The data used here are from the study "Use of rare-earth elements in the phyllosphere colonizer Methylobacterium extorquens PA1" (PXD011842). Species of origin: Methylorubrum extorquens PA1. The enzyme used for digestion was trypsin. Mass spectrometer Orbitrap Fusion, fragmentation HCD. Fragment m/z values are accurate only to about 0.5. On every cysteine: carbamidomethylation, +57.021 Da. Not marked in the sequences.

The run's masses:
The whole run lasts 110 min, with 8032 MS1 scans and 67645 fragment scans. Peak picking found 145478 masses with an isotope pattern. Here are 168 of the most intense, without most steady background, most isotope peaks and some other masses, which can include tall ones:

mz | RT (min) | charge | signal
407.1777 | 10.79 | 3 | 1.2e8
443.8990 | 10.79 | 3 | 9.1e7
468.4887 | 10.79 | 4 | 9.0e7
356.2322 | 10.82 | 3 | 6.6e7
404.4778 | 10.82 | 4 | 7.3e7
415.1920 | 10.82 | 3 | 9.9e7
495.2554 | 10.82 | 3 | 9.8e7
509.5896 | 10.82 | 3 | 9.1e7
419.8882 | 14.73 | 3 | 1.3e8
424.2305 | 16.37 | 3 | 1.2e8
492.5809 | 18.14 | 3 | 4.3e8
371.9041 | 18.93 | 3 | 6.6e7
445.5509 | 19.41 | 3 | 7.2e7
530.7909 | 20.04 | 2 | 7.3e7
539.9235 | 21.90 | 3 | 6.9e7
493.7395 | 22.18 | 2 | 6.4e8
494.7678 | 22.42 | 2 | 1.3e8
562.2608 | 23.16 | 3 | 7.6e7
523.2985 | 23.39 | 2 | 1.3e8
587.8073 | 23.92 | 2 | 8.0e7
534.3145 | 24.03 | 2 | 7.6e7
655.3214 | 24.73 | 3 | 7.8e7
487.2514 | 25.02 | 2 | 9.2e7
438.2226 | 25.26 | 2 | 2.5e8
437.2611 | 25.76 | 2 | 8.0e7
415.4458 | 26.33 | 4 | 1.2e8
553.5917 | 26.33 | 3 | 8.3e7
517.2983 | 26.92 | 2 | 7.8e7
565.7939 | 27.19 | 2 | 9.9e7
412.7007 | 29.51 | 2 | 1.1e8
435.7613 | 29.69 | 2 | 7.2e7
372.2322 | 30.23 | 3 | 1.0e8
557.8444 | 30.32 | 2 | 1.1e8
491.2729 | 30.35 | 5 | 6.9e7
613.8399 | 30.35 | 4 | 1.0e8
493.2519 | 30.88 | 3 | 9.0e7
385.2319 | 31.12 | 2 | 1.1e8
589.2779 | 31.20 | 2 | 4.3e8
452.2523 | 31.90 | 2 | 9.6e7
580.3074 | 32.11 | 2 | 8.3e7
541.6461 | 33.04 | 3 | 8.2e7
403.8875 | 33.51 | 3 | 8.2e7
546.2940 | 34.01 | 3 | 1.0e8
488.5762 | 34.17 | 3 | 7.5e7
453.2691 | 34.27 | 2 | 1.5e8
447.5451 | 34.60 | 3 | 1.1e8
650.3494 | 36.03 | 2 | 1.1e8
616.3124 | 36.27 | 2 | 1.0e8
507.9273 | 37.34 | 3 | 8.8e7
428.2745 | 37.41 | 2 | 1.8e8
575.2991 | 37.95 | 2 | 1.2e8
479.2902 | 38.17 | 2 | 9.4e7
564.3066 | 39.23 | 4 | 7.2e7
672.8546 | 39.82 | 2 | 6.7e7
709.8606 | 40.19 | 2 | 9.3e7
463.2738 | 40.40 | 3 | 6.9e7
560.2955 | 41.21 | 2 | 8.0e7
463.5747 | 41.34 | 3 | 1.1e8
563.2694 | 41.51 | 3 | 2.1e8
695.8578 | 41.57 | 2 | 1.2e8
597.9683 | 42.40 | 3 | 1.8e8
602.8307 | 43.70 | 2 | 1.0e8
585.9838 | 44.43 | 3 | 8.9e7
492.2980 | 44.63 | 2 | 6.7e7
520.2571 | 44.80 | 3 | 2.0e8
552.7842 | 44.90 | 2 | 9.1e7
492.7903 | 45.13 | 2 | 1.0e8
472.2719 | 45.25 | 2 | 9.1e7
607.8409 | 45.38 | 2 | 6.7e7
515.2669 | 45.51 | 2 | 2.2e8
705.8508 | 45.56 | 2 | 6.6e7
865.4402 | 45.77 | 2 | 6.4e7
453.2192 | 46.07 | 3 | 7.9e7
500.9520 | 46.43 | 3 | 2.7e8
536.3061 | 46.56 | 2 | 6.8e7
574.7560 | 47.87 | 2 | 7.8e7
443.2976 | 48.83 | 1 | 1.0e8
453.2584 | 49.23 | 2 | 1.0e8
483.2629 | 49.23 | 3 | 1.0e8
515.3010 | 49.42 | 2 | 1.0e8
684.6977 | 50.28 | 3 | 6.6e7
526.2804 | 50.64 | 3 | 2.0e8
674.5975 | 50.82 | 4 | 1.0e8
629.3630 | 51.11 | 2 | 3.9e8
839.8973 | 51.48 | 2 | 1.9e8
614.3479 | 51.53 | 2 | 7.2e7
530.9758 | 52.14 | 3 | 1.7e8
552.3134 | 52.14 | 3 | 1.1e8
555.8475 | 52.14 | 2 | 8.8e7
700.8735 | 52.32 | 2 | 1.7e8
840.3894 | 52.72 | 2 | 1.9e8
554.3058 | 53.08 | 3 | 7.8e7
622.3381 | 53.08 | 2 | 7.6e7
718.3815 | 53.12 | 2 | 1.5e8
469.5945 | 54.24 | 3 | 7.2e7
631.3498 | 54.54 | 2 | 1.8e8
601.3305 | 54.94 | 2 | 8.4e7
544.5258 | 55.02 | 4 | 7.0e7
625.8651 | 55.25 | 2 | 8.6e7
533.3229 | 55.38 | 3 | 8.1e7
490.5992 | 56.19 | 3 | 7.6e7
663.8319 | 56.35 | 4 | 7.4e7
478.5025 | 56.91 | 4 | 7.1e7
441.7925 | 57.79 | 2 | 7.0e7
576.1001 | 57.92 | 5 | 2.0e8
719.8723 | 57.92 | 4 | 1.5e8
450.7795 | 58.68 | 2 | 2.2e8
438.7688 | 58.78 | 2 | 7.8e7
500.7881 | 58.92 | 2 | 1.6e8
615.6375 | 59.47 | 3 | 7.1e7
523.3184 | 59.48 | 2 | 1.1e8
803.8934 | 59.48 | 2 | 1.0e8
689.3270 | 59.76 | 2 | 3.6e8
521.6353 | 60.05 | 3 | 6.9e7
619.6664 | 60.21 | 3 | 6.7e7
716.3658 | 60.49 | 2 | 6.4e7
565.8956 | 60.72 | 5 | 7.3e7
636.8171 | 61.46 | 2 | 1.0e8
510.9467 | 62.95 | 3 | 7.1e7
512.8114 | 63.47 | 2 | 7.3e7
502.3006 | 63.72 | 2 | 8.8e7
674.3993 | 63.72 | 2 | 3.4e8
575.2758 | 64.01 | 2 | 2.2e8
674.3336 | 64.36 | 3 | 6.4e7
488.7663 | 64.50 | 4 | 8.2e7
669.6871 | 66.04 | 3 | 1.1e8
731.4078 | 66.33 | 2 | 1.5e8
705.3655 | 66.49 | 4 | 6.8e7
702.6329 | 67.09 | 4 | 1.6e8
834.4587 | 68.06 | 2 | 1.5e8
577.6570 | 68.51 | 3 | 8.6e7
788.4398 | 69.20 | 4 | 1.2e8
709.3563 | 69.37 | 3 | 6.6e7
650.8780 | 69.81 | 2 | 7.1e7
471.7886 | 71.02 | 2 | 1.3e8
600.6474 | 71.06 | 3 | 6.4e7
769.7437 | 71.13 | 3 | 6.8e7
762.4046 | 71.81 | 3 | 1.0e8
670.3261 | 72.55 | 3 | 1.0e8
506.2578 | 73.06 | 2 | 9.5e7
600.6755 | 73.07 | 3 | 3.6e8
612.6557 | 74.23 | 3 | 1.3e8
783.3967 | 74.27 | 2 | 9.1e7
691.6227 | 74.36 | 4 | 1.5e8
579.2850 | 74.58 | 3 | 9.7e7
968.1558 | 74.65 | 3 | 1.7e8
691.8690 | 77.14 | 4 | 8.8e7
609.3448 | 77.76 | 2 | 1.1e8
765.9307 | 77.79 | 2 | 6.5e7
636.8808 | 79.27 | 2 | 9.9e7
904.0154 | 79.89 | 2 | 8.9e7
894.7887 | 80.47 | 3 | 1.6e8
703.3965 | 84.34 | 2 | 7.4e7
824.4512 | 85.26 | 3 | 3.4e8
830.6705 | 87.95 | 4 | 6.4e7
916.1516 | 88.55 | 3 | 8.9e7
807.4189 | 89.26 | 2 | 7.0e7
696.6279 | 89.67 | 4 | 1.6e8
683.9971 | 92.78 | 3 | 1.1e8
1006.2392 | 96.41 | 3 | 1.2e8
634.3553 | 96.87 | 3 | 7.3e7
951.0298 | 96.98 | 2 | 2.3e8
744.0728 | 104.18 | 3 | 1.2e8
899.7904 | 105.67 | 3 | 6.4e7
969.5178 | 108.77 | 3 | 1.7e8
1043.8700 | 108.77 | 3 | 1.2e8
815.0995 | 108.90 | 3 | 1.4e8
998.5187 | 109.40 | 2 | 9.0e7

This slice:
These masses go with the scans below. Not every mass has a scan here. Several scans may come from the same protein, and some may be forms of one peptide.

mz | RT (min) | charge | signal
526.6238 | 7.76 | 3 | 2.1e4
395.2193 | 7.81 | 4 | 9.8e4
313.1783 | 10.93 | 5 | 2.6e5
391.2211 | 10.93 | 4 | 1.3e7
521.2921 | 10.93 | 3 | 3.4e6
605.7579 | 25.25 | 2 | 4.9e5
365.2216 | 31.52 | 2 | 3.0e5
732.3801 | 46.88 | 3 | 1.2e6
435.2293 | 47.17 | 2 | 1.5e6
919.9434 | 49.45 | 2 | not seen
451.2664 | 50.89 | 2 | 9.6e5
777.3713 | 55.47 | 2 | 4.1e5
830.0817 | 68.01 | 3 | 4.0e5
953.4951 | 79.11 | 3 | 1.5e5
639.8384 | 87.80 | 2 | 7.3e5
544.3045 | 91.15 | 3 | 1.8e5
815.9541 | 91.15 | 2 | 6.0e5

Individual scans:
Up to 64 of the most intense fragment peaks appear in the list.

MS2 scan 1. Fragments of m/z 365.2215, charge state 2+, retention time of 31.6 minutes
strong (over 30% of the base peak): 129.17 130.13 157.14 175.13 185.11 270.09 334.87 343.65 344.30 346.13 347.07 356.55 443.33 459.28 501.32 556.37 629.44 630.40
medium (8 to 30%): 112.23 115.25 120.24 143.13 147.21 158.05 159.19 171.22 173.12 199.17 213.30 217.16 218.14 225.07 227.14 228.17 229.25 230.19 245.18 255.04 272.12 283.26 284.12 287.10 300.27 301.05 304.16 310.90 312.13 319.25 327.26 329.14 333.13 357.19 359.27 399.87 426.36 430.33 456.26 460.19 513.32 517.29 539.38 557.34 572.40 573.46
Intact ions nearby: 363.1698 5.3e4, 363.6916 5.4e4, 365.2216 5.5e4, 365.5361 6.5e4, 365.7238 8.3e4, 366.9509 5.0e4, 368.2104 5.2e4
Fragment assignments: y1 147.21, y2 218.14, y4 346.13, b2 270.09, b3 327.26, a1 or y1-H2O 129.17, parent-H2O^2 356.55
Assignment: RIGGAGAK 0.65
Source protein: Uncharacterized protein (TK0001_4030, A0A2N9ATI7, Methylorubrum extorquens), if the peptide is right

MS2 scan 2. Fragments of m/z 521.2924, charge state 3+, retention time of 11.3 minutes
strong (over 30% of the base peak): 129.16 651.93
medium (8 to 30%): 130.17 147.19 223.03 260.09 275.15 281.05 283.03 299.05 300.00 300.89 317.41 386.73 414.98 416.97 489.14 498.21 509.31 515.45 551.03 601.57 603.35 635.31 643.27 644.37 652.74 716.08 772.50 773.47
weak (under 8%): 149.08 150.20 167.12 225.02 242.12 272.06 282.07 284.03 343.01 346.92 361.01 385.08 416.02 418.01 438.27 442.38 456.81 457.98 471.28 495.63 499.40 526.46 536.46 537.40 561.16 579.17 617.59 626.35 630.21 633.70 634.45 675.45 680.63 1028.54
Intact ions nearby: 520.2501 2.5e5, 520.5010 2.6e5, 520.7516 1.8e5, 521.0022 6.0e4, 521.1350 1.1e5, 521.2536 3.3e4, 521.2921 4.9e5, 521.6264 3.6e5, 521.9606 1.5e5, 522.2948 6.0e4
Fragment assignments: y1 147.19, y2 275.15, y4 489.14, y6 675.45, y7 772.50, y8^3 300.89, y10^2 551.03, y11^2 601.57, y12^2 651.93, y13^2 716.08, b2 260.09, b3 361.01, y1-H2O 129.16, b2-H2O 242.12, b12-H2O^2 635.31, y7^2 or b7-H2O^2 386.73, b12^2 or b6-H2O 644.37, parent-H2O^3 515.45, y7 13C 773.47
Assignment: MKTTSLKPADVDKK 0.99
Source protein: Large ribosomal subunit protein uL13 (rplM, A9W605, Methylorubrum extorquens)

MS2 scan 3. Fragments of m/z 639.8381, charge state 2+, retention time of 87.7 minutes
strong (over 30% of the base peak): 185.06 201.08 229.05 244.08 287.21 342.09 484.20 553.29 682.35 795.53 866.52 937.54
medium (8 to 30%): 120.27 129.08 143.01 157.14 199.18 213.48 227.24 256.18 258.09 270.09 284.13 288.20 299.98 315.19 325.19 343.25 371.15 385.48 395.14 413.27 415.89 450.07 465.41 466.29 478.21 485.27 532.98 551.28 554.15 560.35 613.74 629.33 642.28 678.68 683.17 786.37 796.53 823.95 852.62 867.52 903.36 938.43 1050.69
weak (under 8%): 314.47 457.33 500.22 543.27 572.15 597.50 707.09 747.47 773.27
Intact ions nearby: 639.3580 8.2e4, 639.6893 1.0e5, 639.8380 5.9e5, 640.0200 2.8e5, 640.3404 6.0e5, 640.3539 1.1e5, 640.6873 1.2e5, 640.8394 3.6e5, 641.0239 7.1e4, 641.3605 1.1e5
Fragment assignments: y3 395.14, y5 553.29, y6 682.35, y7 795.53, y8 866.52, y9 937.54, y10 1050.69, b2 229.05, b3 342.09, b4 413.27, b5 484.20, b6 597.50, y1-H2O 157.14, a2 201.08, a3 314.47, y4 or b5-H2O 466.29, b5 13C 485.27, y5 13C 554.15, y6 13C 683.17, y7 13C 796.53, y8 13C 867.52, y9 13C 938.43
Assignment: DLIAALESAGYR 0.99
Source protein: L-threonine dehydratase (ilvA, A0A2N9AQA7, Methylorubrum extorquens)

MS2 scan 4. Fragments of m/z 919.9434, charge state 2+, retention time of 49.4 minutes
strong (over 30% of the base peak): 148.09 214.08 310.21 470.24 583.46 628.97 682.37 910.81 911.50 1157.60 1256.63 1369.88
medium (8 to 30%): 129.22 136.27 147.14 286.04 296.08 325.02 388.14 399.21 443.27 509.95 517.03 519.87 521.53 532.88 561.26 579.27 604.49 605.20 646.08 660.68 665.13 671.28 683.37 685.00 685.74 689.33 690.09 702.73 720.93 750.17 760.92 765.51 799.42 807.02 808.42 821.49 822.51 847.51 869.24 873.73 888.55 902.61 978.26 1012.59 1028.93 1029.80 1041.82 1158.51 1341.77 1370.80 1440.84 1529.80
Fragment assignments: y1 147.14, y2 310.21, y3 470.24, y4 583.46, y9 1157.60, y12 1440.84, y12^2 720.93, b3 399.21, b11 1256.63, b11^2 628.97, b12 1369.88, b13 1529.80, b13^2 765.51, y1-H2O 129.22, a12 1341.77, y9^2 or b10^2 579.27, y5 or b6 682.37, parent-H2O^2 910.81, immonium Y 136.27, y9 13C 1158.51, b12 13C 1370.80
Assignment: ERIPADCSVEVICYK 0.99
Source protein: a variant or close relative of Peptidase (TK0001_5385, A0A2N9AXB6, Methylorubrum extorquens)

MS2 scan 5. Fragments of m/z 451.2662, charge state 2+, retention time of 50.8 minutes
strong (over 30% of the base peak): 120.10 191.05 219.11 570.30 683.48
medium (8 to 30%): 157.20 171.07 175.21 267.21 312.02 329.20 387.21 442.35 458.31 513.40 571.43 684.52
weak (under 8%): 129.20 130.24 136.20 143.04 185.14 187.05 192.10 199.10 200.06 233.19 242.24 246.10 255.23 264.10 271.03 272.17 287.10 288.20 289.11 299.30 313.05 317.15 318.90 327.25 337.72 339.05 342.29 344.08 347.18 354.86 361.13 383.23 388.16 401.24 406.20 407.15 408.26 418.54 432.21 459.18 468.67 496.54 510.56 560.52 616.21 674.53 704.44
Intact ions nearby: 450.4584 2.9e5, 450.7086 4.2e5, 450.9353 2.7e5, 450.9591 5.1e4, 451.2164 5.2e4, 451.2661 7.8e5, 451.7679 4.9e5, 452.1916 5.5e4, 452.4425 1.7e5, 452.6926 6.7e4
Fragment assignments: y1 175.21, y2 272.17, y3 329.20, y5 513.40, y6 570.30, y7 683.48, b2 219.11, y1-H2O 157.20, y2-NH3 255.23, a2 191.05, immonium F 120.10, y6 13C 571.43, y7 13C 684.52
Assignment: AFIGALGPR 0.99
Source protein: L-threonine dehydratase (ilvA, A0A2N9AQA7, Methylorubrum extorquens)

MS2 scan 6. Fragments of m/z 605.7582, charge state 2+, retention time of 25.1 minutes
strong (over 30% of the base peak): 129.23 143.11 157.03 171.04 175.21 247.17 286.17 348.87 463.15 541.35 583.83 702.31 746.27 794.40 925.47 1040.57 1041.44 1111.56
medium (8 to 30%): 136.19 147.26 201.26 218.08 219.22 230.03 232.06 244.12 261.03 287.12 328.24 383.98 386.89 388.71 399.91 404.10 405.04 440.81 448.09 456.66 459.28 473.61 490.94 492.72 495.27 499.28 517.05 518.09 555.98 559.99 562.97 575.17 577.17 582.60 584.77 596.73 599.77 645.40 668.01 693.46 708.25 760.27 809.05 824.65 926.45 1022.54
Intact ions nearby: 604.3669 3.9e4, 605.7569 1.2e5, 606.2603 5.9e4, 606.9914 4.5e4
Fragment assignments: y1 147.26, y2 218.08, y7 794.40, y8 925.47, y8^2 463.15, y9 1040.57, y10 1111.56, b2 171.04, b3 286.17, y1-H2O 129.23, y2-NH3 201.26, y9-H2O 1022.54, a2 143.11, parent-H2O^2 596.73, y8 13C 926.45, y9 13C 1041.44
Assignment: VADMSDNEMAK 0.99
Source protein: L-threonine dehydratase (ilvA, A0A2N9AQA7, Methylorubrum extorquens)

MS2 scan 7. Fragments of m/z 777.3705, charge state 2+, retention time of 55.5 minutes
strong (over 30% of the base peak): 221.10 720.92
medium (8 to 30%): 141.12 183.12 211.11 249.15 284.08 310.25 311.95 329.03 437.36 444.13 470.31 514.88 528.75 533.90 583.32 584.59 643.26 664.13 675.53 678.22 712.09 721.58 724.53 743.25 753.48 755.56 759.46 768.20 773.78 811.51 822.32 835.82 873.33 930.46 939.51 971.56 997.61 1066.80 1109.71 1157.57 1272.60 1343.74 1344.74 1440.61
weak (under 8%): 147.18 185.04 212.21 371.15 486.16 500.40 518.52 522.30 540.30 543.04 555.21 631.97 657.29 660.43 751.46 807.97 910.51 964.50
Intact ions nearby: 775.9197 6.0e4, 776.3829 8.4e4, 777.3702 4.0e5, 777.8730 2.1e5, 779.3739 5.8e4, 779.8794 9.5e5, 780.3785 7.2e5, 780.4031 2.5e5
Relative to scan 4, the neutral mass is about 285.15 Da lighter. Shared peaks include scan 4's y1, y2, y3, y4, y9, y12 and y12^2. Moved by the same mass: that scan's b11 to 971.56 (b9 here).
Fragment assignments: y1 147.18, y2 310.25, y3 470.31, y4 583.32, y6 811.51, y7 910.51, y8 997.61, y9 1157.57, y10 1272.60, y11 1343.74, y12 1440.61, y12^2 720.92, b2 211.11, b9 971.56, y12-H2O^2 712.09, b5-NH3 540.30, a2 183.12, y11 13C 1344.74
Assignment: IPADCSVEVICYK 0.99
Source protein: Peptidase (TK0001_5385, A0A2N9AXB6, Methylorubrum extorquens)

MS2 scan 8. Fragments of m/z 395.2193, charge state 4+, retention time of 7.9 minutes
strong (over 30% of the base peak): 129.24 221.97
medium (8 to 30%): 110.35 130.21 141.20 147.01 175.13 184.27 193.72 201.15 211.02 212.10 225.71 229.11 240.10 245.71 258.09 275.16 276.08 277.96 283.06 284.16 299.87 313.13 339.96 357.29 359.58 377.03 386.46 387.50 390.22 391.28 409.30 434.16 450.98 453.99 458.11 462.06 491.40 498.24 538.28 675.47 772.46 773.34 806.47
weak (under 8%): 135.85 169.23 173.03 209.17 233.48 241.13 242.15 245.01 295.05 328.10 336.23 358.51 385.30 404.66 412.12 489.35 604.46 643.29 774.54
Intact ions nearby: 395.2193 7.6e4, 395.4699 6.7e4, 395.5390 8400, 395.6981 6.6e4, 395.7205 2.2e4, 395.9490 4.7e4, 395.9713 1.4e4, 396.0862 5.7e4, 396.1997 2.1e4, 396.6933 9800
Against scan 2, the neutral mass is about 15.99 Da heavier. Recurring here: scan 2's y1, y2, y4, y6 and y7.
Fragment assignments: y1 147.01, y2 275.16, y3 390.22, y4 489.35, y4^2 245.01, y6 675.47, y7 772.46, y8^2 450.98, b5^2 283.06, b7 806.47, b2-H2O or y2-NH3 258.09, y7 13C 773.34
Assignment: M[Oxidation]KTTSLKPADVDKK 0.99
Source protein: Large ribosomal subunit protein uL13 (rplM, A9W605, Methylorubrum extorquens)

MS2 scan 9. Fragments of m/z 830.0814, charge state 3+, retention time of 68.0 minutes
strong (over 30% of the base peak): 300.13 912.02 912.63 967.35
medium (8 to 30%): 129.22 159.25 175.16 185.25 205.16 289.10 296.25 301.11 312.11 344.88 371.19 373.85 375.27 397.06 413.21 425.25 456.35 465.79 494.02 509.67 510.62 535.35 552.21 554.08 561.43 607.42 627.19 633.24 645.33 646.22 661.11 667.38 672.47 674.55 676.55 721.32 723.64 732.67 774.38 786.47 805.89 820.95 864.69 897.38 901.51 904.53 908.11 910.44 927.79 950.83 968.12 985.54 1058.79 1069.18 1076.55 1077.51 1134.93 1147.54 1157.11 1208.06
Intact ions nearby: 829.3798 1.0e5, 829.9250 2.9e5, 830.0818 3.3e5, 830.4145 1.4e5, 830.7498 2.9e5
Fragment assignments: no assignments
Assignment: no reliable match

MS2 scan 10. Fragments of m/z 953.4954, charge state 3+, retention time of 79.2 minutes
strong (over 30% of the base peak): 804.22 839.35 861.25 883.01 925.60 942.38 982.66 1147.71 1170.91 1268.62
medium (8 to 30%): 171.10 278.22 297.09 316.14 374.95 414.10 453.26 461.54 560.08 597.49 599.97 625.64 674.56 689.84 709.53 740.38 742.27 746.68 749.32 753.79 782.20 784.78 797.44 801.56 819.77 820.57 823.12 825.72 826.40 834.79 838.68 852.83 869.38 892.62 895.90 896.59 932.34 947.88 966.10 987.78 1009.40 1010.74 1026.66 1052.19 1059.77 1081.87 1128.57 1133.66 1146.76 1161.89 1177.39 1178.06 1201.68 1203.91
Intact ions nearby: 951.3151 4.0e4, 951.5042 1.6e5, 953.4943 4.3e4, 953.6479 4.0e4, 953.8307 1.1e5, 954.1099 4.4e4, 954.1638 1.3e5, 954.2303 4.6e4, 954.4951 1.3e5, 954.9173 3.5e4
Fragment assignments: no assignments
Assignment: not identified

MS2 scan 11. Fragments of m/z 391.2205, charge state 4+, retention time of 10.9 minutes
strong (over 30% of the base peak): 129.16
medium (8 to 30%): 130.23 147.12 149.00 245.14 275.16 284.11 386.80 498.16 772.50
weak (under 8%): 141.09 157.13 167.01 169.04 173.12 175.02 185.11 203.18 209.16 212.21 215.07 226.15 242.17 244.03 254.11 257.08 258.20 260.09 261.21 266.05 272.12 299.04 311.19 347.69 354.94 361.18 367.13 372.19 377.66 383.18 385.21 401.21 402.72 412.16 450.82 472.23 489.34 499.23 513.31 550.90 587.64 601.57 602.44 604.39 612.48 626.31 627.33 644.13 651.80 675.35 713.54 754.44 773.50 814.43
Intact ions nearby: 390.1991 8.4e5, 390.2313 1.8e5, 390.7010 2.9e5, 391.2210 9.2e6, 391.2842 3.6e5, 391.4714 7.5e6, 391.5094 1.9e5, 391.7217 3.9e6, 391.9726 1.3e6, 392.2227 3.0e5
The same neutral mass as scan 2, at another charge and at about the same time. The peaks in common include that scan's b2, b3, y1, y4, y6 and y10^2.
Fragment assignments: y1 147.12, y4 489.34, y4^2 245.14, y5 604.39, y6 675.35, y8^2 450.82, y10^2 550.90, b2 260.09, b3 361.18, y1-H2O 129.16, b2-H2O 242.17, y2 or b5^2 275.16, y7 or b7-H2O 772.50
Assignment: MKTTSLKPADVDKK 0.99
Source protein: Large ribosomal subunit protein uL13 (rplM, A9W605, Methylorubrum extorquens)

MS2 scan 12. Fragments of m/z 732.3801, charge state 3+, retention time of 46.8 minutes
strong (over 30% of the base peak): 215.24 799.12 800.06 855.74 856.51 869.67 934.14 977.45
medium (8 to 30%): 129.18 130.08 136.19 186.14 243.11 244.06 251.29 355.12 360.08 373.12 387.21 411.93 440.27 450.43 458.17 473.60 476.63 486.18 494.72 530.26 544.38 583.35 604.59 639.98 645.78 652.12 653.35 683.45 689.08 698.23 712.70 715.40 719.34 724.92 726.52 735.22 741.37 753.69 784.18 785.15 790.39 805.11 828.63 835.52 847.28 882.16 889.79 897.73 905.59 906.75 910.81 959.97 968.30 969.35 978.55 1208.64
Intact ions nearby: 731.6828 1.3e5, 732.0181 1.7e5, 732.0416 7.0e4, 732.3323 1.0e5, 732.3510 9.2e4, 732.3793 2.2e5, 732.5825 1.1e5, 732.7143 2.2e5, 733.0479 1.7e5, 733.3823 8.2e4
Fragment assignments: y4 360.08, y6 544.38, y9 828.63, y13^2 604.59, y16^2 719.34, y17^2 799.12, y18^2 855.74, y21^2 977.45, b2 243.11, b4 387.21, b5 486.18, y1-H2O 129.18, b7-H2O 741.37, a2 215.24, y14^2 or b13-H2O^2 639.98, y15^2 or y8-NH3 683.45, parent-H2O^3 726.52
Assignment: LESGVICASAGNHAQGVALAAAK 0.99
Source protein: L-threonine dehydratase (ilvA, A0A2N9AQA7, Methylorubrum extorquens)

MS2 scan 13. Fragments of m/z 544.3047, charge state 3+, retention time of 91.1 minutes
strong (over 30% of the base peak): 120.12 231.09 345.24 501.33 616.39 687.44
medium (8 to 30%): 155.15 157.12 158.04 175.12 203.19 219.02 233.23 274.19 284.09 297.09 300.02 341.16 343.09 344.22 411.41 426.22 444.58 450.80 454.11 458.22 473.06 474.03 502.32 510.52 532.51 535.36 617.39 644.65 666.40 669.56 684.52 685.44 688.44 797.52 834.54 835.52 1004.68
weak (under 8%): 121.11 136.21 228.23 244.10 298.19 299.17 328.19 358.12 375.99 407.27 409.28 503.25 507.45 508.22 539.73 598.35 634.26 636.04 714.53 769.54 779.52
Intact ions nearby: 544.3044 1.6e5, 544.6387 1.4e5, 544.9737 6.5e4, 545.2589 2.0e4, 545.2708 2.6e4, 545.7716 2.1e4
Fragment assignments: y1 175.12, y2 274.19, y3 345.24, y5 501.33, y6 616.39, y7 687.44, y8 834.54, y10 1004.68, y13^2 644.65, b2 231.09, b7 684.52, b8 797.52, b9^2 473.06, y1-H2O 157.12, y3-NH3 328.19, y6-H2O 598.35, b7-H2O 666.40, b8-H2O 779.52, a2 203.19, immonium F 120.12, y5 13C 502.32, y6 13C 617.39, b7 13C 685.44, y7 13C 688.44, y8 13C 835.52
Assignment: VMLPSVGLFADGVAVR 0.99
Source protein: L-threonine dehydratase (ilvA, A0A2N9AQA7, Methylorubrum extorquens)

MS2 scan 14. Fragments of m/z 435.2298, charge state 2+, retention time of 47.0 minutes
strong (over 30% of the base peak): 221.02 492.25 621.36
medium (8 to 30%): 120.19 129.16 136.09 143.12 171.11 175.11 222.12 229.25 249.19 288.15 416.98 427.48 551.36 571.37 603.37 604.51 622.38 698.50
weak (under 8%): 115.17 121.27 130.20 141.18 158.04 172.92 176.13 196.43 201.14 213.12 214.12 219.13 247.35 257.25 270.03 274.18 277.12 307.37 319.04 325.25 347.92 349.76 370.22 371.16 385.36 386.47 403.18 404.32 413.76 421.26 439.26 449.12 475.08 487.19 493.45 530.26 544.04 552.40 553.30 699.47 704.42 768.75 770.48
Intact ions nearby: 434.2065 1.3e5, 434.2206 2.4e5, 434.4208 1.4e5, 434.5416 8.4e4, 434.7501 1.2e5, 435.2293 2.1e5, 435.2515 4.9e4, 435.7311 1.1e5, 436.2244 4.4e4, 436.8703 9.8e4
Fragment assignments: y1 175.11, y2 274.18, y4 492.25, y5 621.36, b2 249.19, b4 449.12, y2-NH3 257.25, y5-H2O 603.37, a2 221.02, immonium F 120.19, y4 13C 493.45, y5 13C 622.38
Assignment: TFEAFVR 0.99
Source protein: Peptidase (TK0001_5385, A0A2N9AXB6, Methylorubrum extorquens)

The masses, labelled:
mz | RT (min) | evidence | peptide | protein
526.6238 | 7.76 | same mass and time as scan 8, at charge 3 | M[Oxidation]KTTSLKPADVDKK | rplM
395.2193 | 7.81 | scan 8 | M[Oxidation]KTTSLKPADVDKK | rplM
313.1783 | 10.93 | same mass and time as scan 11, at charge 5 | MKTTSLKPADVDKK | rplM
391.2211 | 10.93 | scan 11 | MKTTSLKPADVDKK | rplM
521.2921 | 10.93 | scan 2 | MKTTSLKPADVDKK | rplM
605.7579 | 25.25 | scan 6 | VADMSDNEMAK | ilvA
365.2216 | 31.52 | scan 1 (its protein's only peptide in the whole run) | RIGGAGAK (uncertain) | Uncharacterized protein (A0A2N9ATI7), if the peptide is right (rests on one peptide)
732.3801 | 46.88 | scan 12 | LESGVICASAGNHAQGVALAAAK | ilvA
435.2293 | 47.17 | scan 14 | TFEAFVR | Peptidase (A0A2N9AXB6)
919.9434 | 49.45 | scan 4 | ERIPADCSVEVICYK | a variant or close relative of Peptidase (A0A2N9AXB6)
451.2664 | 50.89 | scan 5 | AFIGALGPR | ilvA
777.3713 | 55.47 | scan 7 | IPADCSVEVICYK | Peptidase (A0A2N9AXB6)
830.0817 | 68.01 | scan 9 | unassigned | -
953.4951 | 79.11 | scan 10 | unassigned | -
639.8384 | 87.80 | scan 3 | DLIAALESAGYR | ilvA
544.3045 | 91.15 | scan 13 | VMLPSVGLFADGVAVR | ilvA
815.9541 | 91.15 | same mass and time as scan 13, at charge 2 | VMLPSVGLFADGVAVR | ilvA

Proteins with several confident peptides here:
- Scans 3, 5, 6, 12 and 13: 5 peptides of L-threonine dehydratase (ilvA, A0A2N9AQA7, Methylorubrum extorquens). These scans cover residues 106-128, 259-274, 382-390 and 422-444 of its 550 residues.
- Scans 4, 7 and 14: 3 peptides of Peptidase (TK0001_5385, A0A2N9AXB6, Methylorubrum extorquens) or of its close relatives.